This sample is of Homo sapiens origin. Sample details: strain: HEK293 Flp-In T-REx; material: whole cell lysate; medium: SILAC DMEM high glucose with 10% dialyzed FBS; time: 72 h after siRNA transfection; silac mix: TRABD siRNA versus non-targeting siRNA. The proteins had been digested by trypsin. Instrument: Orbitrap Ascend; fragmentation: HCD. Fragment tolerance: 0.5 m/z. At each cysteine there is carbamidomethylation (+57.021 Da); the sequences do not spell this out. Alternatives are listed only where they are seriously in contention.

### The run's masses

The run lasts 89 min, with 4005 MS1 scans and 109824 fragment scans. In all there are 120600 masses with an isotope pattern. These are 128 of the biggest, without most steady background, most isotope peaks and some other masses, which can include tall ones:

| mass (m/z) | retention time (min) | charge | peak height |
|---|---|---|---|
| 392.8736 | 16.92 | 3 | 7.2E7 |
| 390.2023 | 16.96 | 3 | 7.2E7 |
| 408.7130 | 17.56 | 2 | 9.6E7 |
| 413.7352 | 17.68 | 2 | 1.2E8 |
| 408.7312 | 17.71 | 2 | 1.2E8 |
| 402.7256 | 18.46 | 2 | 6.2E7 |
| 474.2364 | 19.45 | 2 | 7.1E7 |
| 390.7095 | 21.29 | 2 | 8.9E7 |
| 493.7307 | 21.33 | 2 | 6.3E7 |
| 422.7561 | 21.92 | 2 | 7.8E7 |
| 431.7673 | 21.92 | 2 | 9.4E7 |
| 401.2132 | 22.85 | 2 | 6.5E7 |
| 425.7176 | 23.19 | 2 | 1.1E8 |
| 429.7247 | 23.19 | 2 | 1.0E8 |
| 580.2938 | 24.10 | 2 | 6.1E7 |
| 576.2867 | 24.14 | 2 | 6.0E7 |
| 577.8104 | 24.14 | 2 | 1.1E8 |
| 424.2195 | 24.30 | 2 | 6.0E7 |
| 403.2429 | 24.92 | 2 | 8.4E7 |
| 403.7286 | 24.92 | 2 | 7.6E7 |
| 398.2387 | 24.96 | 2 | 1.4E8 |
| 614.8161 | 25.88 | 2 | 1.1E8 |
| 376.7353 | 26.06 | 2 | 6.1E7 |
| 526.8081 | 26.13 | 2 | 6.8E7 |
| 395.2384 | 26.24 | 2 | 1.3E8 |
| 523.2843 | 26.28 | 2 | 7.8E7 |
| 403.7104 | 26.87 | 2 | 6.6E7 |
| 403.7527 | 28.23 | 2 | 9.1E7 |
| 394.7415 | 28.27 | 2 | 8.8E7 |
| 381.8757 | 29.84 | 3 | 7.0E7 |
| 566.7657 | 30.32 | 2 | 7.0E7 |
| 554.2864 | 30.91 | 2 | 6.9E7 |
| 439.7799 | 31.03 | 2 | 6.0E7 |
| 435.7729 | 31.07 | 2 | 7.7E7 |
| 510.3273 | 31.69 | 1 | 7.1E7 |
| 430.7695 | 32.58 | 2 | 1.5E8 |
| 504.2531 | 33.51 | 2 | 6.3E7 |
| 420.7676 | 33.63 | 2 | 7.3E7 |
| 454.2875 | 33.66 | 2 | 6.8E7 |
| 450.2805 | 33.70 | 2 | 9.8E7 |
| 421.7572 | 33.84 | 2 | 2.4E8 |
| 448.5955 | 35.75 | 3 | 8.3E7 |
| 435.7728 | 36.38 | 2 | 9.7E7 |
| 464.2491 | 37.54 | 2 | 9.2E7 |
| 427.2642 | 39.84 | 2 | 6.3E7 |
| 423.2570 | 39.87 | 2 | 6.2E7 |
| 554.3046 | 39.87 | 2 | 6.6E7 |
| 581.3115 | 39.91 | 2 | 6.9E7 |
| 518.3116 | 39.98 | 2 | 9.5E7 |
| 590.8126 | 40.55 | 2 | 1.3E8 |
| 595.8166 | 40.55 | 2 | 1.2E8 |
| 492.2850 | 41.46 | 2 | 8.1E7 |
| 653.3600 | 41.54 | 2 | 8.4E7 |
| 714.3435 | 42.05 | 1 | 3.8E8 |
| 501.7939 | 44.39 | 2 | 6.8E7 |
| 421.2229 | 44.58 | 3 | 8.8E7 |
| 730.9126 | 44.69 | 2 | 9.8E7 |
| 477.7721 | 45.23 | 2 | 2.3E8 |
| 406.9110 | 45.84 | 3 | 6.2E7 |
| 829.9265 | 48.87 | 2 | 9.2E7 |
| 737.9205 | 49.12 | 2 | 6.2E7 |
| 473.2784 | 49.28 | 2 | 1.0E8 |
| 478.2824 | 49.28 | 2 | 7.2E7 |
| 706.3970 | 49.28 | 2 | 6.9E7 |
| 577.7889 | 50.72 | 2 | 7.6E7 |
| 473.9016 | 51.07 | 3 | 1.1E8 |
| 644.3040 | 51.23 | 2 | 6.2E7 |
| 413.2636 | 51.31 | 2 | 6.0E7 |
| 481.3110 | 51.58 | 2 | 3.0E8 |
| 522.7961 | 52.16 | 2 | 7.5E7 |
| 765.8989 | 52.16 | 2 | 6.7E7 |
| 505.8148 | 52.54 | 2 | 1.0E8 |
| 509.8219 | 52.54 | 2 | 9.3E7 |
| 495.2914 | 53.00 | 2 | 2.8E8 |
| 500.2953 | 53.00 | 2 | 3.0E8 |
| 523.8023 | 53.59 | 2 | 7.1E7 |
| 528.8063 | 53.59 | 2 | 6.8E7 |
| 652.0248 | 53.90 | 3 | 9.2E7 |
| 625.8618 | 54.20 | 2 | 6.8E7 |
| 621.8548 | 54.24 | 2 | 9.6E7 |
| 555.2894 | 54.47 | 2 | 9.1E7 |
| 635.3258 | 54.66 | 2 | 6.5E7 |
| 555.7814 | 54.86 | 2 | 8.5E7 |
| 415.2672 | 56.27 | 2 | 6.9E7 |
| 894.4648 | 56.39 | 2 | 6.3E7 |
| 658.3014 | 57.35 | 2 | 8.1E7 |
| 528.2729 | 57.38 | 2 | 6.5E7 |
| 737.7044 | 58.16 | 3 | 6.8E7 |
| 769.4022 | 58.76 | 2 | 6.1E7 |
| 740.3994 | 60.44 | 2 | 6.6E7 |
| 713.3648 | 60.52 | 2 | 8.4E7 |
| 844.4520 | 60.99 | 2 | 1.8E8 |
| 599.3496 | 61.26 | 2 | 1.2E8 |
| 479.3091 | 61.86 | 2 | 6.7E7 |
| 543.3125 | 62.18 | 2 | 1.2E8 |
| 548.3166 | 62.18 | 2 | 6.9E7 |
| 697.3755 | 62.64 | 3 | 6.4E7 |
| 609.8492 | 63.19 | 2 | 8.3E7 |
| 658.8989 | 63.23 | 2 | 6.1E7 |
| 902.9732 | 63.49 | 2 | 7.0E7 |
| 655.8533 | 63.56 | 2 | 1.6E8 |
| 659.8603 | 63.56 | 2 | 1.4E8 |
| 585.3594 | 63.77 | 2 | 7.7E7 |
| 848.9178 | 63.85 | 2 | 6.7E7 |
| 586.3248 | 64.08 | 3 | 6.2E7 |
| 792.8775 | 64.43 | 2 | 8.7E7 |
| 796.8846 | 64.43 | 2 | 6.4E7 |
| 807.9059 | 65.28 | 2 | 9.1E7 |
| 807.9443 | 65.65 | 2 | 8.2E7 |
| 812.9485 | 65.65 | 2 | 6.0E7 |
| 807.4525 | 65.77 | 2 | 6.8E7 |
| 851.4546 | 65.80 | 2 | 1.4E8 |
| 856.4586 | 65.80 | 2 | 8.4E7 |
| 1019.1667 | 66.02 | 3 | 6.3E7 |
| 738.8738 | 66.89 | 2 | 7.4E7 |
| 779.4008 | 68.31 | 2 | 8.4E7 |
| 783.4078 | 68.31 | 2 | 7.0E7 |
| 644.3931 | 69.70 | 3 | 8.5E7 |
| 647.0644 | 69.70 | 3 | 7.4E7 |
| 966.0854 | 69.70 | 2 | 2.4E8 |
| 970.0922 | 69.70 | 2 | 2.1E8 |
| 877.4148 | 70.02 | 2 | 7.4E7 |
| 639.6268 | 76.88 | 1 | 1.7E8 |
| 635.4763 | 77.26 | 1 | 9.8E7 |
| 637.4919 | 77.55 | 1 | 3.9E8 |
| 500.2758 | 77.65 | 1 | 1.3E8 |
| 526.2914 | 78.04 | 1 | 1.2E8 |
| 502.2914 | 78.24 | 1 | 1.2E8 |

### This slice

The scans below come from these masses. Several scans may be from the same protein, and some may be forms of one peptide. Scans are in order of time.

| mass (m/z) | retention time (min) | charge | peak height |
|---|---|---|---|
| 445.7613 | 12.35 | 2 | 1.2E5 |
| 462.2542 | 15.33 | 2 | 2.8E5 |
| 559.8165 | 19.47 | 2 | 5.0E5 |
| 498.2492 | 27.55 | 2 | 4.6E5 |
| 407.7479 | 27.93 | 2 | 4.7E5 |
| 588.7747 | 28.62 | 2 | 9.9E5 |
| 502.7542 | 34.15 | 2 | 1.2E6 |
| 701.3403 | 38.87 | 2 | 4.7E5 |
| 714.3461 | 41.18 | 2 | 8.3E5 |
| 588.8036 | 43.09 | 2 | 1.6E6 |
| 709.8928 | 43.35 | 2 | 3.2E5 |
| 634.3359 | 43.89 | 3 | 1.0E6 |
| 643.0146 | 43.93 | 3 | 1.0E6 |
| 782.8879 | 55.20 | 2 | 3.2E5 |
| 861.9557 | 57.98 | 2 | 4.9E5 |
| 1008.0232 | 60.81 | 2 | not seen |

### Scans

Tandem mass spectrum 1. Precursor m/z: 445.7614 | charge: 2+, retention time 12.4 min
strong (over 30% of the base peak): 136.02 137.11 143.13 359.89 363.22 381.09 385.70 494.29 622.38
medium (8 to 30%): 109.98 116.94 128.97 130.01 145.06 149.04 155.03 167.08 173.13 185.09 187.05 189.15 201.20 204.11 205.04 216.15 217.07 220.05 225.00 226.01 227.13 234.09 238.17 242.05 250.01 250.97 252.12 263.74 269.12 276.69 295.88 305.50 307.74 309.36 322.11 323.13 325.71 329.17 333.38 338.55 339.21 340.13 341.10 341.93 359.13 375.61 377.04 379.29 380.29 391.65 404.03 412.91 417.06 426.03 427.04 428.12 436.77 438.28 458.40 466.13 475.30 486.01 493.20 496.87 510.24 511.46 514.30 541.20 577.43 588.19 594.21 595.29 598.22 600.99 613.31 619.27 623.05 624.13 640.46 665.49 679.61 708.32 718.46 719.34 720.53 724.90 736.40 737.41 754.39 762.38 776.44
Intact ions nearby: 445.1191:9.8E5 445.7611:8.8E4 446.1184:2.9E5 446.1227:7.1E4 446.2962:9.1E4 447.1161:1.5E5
Fragment ions: b3 (381.09), y1-18 (137.11), b4 (494.29), b5 (622.38), y1 (155.03), y2 (269.12), parent-18^2+ (436.77), b6 (736.40), y4 (510.24), a2 (238.17)
Sequence: R(+10)VDIQNK(+8)
Assignment confidence: 99%
Source protein: Transcriptional activator protein Pur-alpha (PURA, Q00577)

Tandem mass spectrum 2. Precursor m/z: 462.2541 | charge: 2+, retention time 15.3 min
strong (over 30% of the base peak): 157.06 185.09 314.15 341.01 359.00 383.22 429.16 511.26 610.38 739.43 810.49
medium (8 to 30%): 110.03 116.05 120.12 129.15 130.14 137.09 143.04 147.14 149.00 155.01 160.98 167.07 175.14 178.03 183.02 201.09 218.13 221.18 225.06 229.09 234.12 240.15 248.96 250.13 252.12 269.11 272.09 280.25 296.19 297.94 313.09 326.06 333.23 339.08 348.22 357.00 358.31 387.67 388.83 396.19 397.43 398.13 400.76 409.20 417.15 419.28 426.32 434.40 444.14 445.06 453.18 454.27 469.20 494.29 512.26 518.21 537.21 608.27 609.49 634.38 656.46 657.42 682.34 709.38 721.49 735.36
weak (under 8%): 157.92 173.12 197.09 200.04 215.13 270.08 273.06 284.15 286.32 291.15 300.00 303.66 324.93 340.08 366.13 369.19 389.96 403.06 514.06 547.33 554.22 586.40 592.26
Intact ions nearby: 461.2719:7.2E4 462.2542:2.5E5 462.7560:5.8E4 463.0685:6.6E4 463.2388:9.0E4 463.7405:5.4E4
Fragment ions: y8 (739.43), y9 (810.49), y6 (511.26), y7 (610.38), b2 (185.09), a2 (157.06), y4 (383.22), b3 (314.15), parent-18^2+ (453.18), y2-17 (252.12), y1-18 (137.09), y5 (454.27), b2-18 (167.07), y2 (269.11), y6-17 (494.29), y6 isotope (512.26), b3-18 (296.19), y4-17 (366.13), a3 (286.32)
Sequence: IAEVGAGGNK(+8)
Assignment confidence: 99%
Source protein: Transcriptional activator protein Pur-alpha (PURA, Q00577)

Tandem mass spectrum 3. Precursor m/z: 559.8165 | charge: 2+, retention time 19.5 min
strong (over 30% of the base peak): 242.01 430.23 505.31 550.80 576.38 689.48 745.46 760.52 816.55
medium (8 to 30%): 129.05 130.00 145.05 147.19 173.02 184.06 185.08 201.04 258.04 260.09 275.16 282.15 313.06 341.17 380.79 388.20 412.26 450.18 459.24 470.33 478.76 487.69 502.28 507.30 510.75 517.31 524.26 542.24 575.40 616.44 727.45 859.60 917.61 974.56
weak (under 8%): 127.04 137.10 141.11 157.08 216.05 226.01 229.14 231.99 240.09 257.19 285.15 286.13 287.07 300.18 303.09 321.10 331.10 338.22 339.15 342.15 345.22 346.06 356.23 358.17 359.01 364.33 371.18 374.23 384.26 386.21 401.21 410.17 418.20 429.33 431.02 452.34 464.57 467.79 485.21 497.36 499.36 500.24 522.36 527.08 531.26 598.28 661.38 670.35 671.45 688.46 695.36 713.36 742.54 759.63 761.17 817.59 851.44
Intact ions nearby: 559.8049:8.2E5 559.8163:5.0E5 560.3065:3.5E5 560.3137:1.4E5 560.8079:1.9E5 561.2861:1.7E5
Fragment ions: y7 (760.52), y5 (576.38), y6 (689.48), y4 (505.31), b5 (430.23), parent-18^2+ (550.80), b3-18 (242.01), b4-18 (341.17), b3 (260.09), b10-17 (917.61), y7^2+ (380.79), y8 (859.60), b5-18 (412.26), b2 (173.02), a2 (145.05), y2 (282.15), y1 (185.08), y10^2+ (502.28), a4 (331.10), y6-18 (671.45), y7-18 (742.54)
Sequence: DGSVAIASK(+8)PR(+10)
Assignment confidence: 99%
Source protein: Succinyl-CoA:3-ketoacid coenzyme A transferase 1, mitochondrial (OXCT1, P55809)

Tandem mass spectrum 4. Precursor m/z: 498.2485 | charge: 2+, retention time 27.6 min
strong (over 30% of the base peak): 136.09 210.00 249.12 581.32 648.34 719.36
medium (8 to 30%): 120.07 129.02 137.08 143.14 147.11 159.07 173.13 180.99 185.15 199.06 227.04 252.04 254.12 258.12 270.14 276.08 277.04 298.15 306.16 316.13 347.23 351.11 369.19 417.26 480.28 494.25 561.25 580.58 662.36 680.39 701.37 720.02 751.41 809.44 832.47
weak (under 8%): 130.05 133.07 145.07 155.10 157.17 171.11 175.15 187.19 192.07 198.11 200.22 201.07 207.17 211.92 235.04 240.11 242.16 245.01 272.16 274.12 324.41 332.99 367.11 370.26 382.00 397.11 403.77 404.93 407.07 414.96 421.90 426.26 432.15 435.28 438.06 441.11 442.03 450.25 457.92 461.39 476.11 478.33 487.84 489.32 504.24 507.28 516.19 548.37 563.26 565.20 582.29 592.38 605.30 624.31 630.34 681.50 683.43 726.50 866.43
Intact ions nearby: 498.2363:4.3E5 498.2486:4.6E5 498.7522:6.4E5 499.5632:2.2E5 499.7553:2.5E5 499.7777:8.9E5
Fragment ions: y7 (719.36), a2 (249.12), y6 (648.34), y8 (832.47), y2 (270.14), b2 (277.04), y5 (561.25), F immonium (120.07), y7-18 (701.37), y3 (417.26), y1 (155.10), b7 (726.50), y4 (504.24), b4 (435.28), y6-18 (630.34)
Sequence: YLASGSFDK(+8)
Assignment confidence: 99%
Source protein: F-box-like/WD repeat-containing protein TBL1XR1 (TBL1XR1, Q9BZK7) (or a close relative)

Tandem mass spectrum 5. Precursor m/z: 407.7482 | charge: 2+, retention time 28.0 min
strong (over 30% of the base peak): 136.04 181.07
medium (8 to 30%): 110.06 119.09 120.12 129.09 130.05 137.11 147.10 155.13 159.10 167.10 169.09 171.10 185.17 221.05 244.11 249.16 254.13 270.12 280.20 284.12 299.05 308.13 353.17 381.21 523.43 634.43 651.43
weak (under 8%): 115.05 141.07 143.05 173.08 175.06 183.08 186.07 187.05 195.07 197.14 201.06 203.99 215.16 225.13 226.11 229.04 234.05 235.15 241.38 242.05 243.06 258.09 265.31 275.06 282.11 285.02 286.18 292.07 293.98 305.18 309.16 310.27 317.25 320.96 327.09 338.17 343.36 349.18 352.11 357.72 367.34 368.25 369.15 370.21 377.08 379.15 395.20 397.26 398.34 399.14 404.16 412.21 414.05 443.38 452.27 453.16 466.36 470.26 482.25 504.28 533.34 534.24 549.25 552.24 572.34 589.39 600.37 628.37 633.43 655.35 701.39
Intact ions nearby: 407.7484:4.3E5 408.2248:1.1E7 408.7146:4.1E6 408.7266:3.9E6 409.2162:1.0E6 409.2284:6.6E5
Fragment ions: y5 (523.43), y2 (254.13), y1 (155.13), y6-17 (634.43), y6 (651.43), y3 (353.17), b2 (292.07), b3 (349.18), y4 (466.36), b2-17 (275.06)
Sequence: YQGLVVK(+8)
Assignment confidence: 99%
Source protein: E3 UFM1-protein ligase 1 (UFL1, O94874) (or a close relative)

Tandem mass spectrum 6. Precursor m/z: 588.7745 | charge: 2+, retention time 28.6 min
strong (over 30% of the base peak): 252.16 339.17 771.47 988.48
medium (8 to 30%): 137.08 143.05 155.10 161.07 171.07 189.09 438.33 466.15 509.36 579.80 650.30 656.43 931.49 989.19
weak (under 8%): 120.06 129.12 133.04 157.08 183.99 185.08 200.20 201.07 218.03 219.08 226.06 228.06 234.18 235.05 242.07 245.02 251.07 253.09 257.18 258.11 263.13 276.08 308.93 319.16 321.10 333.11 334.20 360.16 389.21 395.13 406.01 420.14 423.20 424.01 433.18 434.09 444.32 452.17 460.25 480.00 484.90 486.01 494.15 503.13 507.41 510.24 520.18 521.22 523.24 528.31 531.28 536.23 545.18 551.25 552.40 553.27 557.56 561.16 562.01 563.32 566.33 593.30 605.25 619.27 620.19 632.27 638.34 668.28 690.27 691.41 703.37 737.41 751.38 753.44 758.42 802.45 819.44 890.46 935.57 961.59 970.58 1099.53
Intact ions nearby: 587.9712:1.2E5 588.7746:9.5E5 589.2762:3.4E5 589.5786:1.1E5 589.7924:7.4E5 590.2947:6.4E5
Fragment ions: y9 (988.48), y3 (339.17), y7 (771.47), y2 (252.16), y6 (656.43), a2 (161.07), y8 (931.49), y5 (509.36), parent-18^2+ (579.80), b2 (189.09), y4 (438.33), y1-18 (137.08), b2-18 (171.07), y8^2+ (466.15), y1 (155.10), b6-18 (650.30), b3-18 (228.06), b5-18 (503.13), y2-18 (234.18), y7-18 (753.44), y9-18 (970.58), b5 (521.22), F immonium (120.06), b6 (668.28), y5 isotope (510.24)
Sequence: STGCDFAVSPK(+8)
Assignment confidence: 99%
Source protein: Succinyl-CoA:3-ketoacid coenzyme A transferase 1, mitochondrial (OXCT1, P55809)

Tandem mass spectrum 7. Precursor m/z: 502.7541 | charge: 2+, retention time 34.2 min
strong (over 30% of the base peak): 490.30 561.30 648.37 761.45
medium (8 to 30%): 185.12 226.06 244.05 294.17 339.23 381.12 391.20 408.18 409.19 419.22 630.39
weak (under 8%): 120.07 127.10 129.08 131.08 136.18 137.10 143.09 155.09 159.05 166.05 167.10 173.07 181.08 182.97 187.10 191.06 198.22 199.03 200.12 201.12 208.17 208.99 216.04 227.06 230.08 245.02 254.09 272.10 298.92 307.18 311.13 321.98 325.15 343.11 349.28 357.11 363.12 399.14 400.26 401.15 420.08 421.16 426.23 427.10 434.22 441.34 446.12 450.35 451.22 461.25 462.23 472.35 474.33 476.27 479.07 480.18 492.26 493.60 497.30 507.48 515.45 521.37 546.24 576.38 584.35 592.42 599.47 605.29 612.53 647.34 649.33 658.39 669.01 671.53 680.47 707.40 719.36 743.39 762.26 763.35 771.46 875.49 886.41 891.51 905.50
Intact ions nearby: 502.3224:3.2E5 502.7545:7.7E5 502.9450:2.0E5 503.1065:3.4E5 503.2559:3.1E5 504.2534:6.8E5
Fragment ions: y6 (648.37), y5 (561.30), y4 (490.30), y7 (761.45), b2-18 (226.06), y3 (419.22), b2 (244.05), y1 (185.12), y7^2+ (381.12), b3-18 (339.23), y6-18 (630.39), b4-18 (426.23), y6 isotope (649.33), y1-18 (167.10), y8 (875.49), F immonium (120.07), a2 (216.04), y4-18 (472.35), y7-18 (743.39), y3 isotope (420.08), b5-18 (497.30), y7 isotope (762.26)
Sequence: ENLSAAFSR(+10)
Assignment confidence: 99%
Source protein: Isoform 2 of Eukaryotic peptide chain release factor GTP-binding subunit ERF3A (GSPT1, P15170-2) (or a close relative)

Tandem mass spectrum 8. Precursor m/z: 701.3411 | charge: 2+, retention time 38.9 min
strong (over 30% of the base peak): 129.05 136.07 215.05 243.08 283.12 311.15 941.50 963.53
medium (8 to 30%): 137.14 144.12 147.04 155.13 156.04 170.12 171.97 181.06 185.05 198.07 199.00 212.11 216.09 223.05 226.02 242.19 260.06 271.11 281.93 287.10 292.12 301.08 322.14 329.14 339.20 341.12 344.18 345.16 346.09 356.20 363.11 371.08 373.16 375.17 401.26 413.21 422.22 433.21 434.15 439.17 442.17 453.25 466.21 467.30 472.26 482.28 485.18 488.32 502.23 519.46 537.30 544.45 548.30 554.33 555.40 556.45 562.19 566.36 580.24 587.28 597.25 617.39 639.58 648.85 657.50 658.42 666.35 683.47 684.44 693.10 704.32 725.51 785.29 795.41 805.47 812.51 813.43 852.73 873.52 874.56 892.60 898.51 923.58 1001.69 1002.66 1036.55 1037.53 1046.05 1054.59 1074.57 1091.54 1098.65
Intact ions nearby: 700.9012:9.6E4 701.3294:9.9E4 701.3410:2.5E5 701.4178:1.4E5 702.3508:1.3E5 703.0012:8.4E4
Fragment ions: Y immonium (136.07), a2 (283.12), y9 (963.53), b2 (311.15), y10 (1091.54), y8 (892.60), y2 (212.11), y3 (375.17), y4 (488.32), y10-17 (1074.57), b3-17 (422.22), b5-17 (580.24), b7 (785.29), b3 (439.17), y5 (617.39), y7 (805.47), y6 (704.32), y1 (155.13), b5 (597.25), a4 or y9^2+ (482.28)
Sequence: FYQASTSELYGK(+8)
Assignment confidence: 99%
Source protein: GDP-mannose 4,6 dehydratase (GMDS, O60547)

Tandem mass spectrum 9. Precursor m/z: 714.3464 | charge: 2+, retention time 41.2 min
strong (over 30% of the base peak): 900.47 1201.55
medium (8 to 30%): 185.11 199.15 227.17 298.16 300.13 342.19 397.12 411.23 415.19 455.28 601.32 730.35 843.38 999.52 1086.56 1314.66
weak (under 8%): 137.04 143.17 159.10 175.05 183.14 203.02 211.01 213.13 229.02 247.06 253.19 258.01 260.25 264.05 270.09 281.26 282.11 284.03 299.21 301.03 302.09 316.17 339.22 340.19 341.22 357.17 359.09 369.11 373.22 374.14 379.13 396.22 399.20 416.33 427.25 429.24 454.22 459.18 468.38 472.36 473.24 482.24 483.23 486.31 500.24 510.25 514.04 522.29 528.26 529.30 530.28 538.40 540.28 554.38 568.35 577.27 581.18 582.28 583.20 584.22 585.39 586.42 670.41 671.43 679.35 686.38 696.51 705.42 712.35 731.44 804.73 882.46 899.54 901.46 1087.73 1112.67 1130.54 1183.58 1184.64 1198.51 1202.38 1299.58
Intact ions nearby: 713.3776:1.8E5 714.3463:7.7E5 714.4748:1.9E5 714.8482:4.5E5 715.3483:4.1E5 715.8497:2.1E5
Fragment ions: y8 (900.47), y11 (1201.55), y3 (415.19), y10 (1086.56), y6 (730.35), a2 (199.15), y2 (300.13), y9 (999.52), b3 (342.19), y7 (843.38), y5 (601.32), b2 (227.17), y3-18 (397.12), y1 (185.11), b4-18 (411.23), y12 (1314.66), y4 (530.28), b4 (429.24), parent-18^2+ (705.42), b6 (585.39), y8 isotope (901.46), y11-18 (1183.58), y8-18 (882.46), b5 (528.26), b5-18 (510.25), y6-18 (712.35), y6 isotope (731.44), a7 (670.41), y10 isotope (1087.73), y5-17 (584.22), y11 isotope (1202.38), y3 isotope (416.33), b6 isotope (586.42)
Sequence: ILDSVGIEADDDR(+10)
Assignment confidence: 99%
Source protein: Large ribosomal subunit protein P2 (RPLP2, P05387)

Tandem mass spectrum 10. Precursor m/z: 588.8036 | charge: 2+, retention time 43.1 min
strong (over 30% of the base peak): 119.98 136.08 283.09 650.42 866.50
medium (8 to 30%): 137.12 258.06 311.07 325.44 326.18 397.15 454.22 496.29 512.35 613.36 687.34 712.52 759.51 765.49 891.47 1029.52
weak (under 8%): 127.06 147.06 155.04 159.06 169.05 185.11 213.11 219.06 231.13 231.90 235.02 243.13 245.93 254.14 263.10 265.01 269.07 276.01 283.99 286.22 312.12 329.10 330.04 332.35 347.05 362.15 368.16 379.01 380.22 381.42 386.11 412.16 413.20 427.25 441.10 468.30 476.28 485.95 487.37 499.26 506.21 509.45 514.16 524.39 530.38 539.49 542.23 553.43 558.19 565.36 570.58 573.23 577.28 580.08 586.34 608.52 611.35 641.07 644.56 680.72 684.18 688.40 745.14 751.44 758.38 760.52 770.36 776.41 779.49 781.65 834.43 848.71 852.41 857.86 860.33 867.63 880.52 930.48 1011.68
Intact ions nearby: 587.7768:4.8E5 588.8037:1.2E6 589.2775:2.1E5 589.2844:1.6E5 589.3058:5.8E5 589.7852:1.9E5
Fragment ions: y6 (650.42), y8 (866.50), a2 (283.09), Y immonium (136.08), b2 (311.07), y7 (765.49), y9 (1029.52), y3 (325.44), y4 (454.22), y6^2+ (326.18), y5 (553.43), y8 isotope (867.63), b7-18 (834.43), a4 (499.26), y1 (155.04), y2 (254.14), b3 (412.16), b7 (852.41)
Sequence: FYTDPVEAVK(+8)
Assignment confidence: 99%
Source protein: Succinyl-CoA:3-ketoacid coenzyme A transferase 1, mitochondrial (OXCT1, P55809)

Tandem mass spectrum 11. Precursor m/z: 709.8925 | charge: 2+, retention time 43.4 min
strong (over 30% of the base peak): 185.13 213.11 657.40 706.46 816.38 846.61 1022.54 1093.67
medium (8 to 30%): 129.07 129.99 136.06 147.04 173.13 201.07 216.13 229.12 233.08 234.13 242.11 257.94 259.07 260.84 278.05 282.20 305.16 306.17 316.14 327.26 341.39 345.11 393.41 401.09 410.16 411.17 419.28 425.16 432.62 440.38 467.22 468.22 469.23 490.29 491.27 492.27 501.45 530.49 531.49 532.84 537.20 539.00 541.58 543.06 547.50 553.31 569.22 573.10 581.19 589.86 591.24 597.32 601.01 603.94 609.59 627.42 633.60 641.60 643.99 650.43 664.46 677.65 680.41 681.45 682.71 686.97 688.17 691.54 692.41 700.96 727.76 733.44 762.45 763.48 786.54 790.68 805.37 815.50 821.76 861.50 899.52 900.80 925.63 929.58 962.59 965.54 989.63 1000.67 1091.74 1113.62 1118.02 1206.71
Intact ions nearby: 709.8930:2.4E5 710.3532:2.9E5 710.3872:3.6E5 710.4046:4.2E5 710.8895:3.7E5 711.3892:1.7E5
Fragment ions: y6 (706.46), y10 (1093.67), y9 (1022.54), b2 (213.11), y1 (185.13), parent-18^2+ (700.96), y11 (1206.71), y8 (965.54), y10^2+ (547.50), y2 (282.20), y3 (410.16)
Sequence: IVLAGCVPQAQPR(+10)
Assignment confidence: 99%
Source protein: Threonylcarbamoyladenosine tRNA methylthiotransferase (CDKAL1, Q5VV42)

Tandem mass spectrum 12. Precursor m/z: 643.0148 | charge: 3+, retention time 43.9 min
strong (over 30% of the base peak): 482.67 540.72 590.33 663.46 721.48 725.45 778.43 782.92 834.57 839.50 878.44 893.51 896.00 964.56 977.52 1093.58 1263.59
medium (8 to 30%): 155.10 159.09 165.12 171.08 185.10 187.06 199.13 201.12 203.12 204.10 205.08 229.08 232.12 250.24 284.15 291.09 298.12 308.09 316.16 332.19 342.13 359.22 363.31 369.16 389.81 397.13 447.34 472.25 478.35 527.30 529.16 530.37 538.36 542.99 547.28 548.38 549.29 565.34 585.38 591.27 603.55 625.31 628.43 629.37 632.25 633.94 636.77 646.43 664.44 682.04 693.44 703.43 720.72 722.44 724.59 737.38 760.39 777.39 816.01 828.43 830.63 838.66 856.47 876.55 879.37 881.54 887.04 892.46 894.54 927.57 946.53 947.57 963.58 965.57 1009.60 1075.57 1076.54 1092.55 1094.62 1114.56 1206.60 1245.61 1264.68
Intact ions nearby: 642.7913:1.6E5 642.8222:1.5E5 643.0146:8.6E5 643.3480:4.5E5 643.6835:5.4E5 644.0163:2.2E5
Fragment ions: y15^2+ (839.50), y8 (964.56), y9 (1093.58), b7 (721.48), y11 (1263.59), y7 (893.51), y6 (778.43), y14^2+ (782.92), y16^2+ (896.00), b9^2+ or y8^2+ (482.67), b8 (834.57), y5 (663.46), y13^2+ (725.45), y9^2+ (547.28), b9 (963.58), b16^2+ or y16-18^2+ (887.04), b7-18 (703.43), b4 (478.35), b5 (565.34), y6^2+ (389.81), y1 (155.10), y10 (1206.60), y9 isotope (1094.62), b7 isotope (722.44), y7 isotope (894.54), y8 isotope (965.57), b2 (250.24), y4-18 (530.37), b3 (363.31), a7 (693.44), b6-18 or y5-17 (646.43)
Sequence: K(+8)ILDSVGIEADDDR(+10)LNK(+8)
Assignment confidence: 99%
Source protein: Large ribosomal subunit protein P2 (RPLP2, P05387)

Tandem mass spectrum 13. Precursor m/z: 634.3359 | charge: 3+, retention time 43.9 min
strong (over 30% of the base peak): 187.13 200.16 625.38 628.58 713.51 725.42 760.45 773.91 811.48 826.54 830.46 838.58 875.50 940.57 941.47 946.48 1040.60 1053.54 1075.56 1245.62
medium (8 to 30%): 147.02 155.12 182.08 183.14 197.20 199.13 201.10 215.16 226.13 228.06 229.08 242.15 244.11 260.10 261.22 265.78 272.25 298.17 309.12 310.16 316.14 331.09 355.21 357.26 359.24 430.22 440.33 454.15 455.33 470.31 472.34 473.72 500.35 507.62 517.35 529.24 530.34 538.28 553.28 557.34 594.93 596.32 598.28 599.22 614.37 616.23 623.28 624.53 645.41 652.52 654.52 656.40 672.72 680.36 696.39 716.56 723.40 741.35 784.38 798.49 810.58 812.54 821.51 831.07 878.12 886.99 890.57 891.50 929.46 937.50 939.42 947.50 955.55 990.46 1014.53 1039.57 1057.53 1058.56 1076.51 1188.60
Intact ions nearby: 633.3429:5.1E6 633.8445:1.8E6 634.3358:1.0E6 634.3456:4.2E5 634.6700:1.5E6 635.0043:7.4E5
Fragment ions: y8 (946.48), y9 (1075.56), y15^2+ (830.46), y11 (1245.62), b7 (713.51), y7 (875.50), parent-18^3+ (628.58), y14^2+ (773.91), b8 (826.54), y6 (760.45), y13^2+ (716.56), y5 (645.41), y16^2+ (886.99), y11^2+ (623.28), y4 (530.34), y8^2+ (473.72), y8 isotope (947.50), y1 (147.02), y9^2+ (538.28), y10^2+ (594.93), b16^2+ or y16-18^2+ (878.12), b5 (557.34), b9 (955.55), b4 (470.31), y10 (1188.60), b6 (656.40), y3-17 or b7^2+ (357.26), b7-17 (696.39), y2 (261.22), b2 (242.15), y9 isotope (1076.51)
Sequence: KILDSVGIEADDDRLNK
Assignment confidence: 99%
Source protein: Large ribosomal subunit protein P2 (RPLP2, P05387)

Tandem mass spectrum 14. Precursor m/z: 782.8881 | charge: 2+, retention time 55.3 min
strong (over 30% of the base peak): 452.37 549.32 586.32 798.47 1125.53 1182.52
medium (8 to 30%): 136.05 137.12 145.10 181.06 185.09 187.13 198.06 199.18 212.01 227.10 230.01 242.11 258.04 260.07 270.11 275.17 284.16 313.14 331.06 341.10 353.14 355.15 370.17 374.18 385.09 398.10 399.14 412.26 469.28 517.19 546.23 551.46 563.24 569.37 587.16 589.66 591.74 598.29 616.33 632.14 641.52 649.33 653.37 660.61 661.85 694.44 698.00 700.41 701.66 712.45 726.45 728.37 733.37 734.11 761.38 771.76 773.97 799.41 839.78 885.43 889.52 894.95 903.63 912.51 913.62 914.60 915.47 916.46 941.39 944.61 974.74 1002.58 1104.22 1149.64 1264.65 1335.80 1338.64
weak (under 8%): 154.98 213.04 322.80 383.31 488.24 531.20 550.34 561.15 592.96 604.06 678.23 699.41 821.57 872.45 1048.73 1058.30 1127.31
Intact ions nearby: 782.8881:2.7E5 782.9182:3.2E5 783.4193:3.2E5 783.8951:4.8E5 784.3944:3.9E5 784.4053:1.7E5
Fragment ions: y4-17 (452.37), b4-17 (399.14), parent-18^2+ (773.97), b3-17 (284.16), y7 (889.52), Y immonium (136.05), b5 (563.24), y3 (370.17), y8 (1002.58), y6 (761.38), y9 (1149.64), b4-18 (398.10), y11 (1335.80), b2 (230.01), y4 (469.28), b8-18 (915.47), b2-18 (212.01), y10 (1264.65), b5-17 (546.23), y7-17 (872.45), y1 (154.98)
Sequence: QTADFLQEYVTNK(+8)
Assignment confidence: 99%
Source protein: A-kinase anchor protein 8-like (AKAP8L, Q9ULX6)

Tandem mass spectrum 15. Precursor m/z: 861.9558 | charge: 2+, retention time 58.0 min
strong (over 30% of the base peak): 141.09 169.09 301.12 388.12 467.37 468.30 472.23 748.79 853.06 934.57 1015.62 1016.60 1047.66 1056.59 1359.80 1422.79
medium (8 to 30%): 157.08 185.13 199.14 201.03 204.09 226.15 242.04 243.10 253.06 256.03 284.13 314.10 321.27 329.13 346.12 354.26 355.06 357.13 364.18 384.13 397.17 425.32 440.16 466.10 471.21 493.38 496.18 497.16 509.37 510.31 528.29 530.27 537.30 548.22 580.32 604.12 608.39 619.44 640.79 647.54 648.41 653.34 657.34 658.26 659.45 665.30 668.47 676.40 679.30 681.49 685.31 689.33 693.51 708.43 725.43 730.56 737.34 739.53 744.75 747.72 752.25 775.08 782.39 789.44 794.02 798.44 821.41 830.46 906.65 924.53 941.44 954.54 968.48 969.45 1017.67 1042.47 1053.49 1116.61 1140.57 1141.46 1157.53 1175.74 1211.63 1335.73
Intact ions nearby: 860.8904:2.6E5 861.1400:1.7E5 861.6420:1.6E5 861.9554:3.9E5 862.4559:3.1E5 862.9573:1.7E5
Fragment ions: y3 (301.12), b12 (1422.79), b8 (934.57), b4 (468.30), b9 (1047.66), parent-18^2+ (853.06), y4 (388.12), b11 (1335.73), b10 (1175.74), y2 (204.09), y7 (789.44), y3-17 (284.13), b6-17 or y6 (676.40), b6 (693.51), a5 (537.30), y10-18 (1140.57), b3 (397.17), b7 (821.41), y5 (548.22)
Sequence: K(+8)LFAPQQILQCSPAN
Assignment confidence: 99%
Source protein: Thymidine kinase, cytosolic (TK1, P04183)

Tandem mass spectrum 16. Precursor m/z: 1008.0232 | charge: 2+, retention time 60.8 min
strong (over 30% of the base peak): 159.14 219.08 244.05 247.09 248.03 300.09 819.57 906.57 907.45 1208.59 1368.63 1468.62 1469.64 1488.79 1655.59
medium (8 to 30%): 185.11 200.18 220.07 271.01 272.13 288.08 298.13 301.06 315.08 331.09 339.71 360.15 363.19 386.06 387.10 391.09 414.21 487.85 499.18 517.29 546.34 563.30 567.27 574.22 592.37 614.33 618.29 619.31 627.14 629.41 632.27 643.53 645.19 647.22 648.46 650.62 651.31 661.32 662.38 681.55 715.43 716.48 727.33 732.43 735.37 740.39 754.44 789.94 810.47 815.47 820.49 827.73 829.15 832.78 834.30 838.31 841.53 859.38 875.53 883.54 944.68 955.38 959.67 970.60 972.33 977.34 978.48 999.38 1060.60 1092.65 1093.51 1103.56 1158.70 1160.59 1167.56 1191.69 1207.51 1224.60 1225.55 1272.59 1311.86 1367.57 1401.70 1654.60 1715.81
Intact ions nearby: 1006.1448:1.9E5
Fragment ions: b2 (300.09), W immonium (159.14), y14 (1488.79), b3 (414.21), y12 (1272.59), y9 (970.60), y13 (1401.70), y1 (185.11), y11 (1158.70), y8 (883.54), y16 (1715.81), b5 (614.33), y2 (298.13), a6 (715.43)
Sequence: IWNLSENSTSGSTQLVLR(+10)
Assignment confidence: 90%
Source protein: F-box-like/WD repeat-containing protein TBL1XR1 (TBL1XR1, Q9BZK7)

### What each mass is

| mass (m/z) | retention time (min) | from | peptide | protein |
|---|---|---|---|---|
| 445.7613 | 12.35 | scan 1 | R(+10)VDIQNK(+8) | PURA |
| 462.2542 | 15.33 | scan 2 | IAEVGAGGNK(+8) | PURA |
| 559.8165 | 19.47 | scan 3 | DGSVAIASK(+8)PR(+10) | OXCT1 |
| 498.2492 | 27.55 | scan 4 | YLASGSFDK(+8) | TBL1XR1 (or a close relative) |
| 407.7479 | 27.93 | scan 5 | YQGLVVK(+8) | UFL1 (or a close relative) |
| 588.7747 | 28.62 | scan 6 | STGCDFAVSPK(+8) | OXCT1 |
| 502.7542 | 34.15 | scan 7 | ENLSAAFSR(+10) | GSPT1 (or a close relative) |
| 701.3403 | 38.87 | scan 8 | FYQASTSELYGK(+8) | GMDS |
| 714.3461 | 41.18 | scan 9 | ILDSVGIEADDDR(+10) | RPLP2 |
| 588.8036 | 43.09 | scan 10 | FYTDPVEAVK(+8) | OXCT1 |
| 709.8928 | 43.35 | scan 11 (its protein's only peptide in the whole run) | IVLAGCVPQAQPR(+10) | CDKAL1 (rests on one peptide) |
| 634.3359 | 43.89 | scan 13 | KILDSVGIEADDDRLNK | RPLP2 |
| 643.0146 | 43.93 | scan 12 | K(+8)ILDSVGIEADDDR(+10)LNK(+8) | RPLP2 |
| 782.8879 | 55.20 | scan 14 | QTADFLQEYVTNK(+8) | AKAP8L |
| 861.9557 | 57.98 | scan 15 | K(+8)LFAPQQILQCSPAN | TK1 |
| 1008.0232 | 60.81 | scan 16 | IWNLSENSTSGSTQLVLR(+10) | TBL1XR1 |

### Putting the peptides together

- Scans 1 and 2: 2 peptides of Transcriptional activator protein Pur-alpha (PURA, Q00577). These scans cover residues 65-71 and 88-97 of its 322 residues.
- Scans 3, 6 and 10: 3 peptides of Succinyl-CoA:3-ketoacid coenzyme A transferase 1, mitochondrial (OXCT1, P55809). These scans cover residues 42-51, 177-187 and 501-511 of its 520 residues.
- Scans 4 and 16: 2 peptides of F-box-like/WD repeat-containing protein TBL1XR1 (TBL1XR1, Q9BZK7). These scans cover residues 195-212 and 456-464 of its 514 residues. 1 of the peptides could also come from a close relative.
- Scans 9, 12 and 13: 2 peptides of Large ribosomal subunit protein P2 (RPLP2, P05387). These scans cover residues 25-41 of its 115 residues.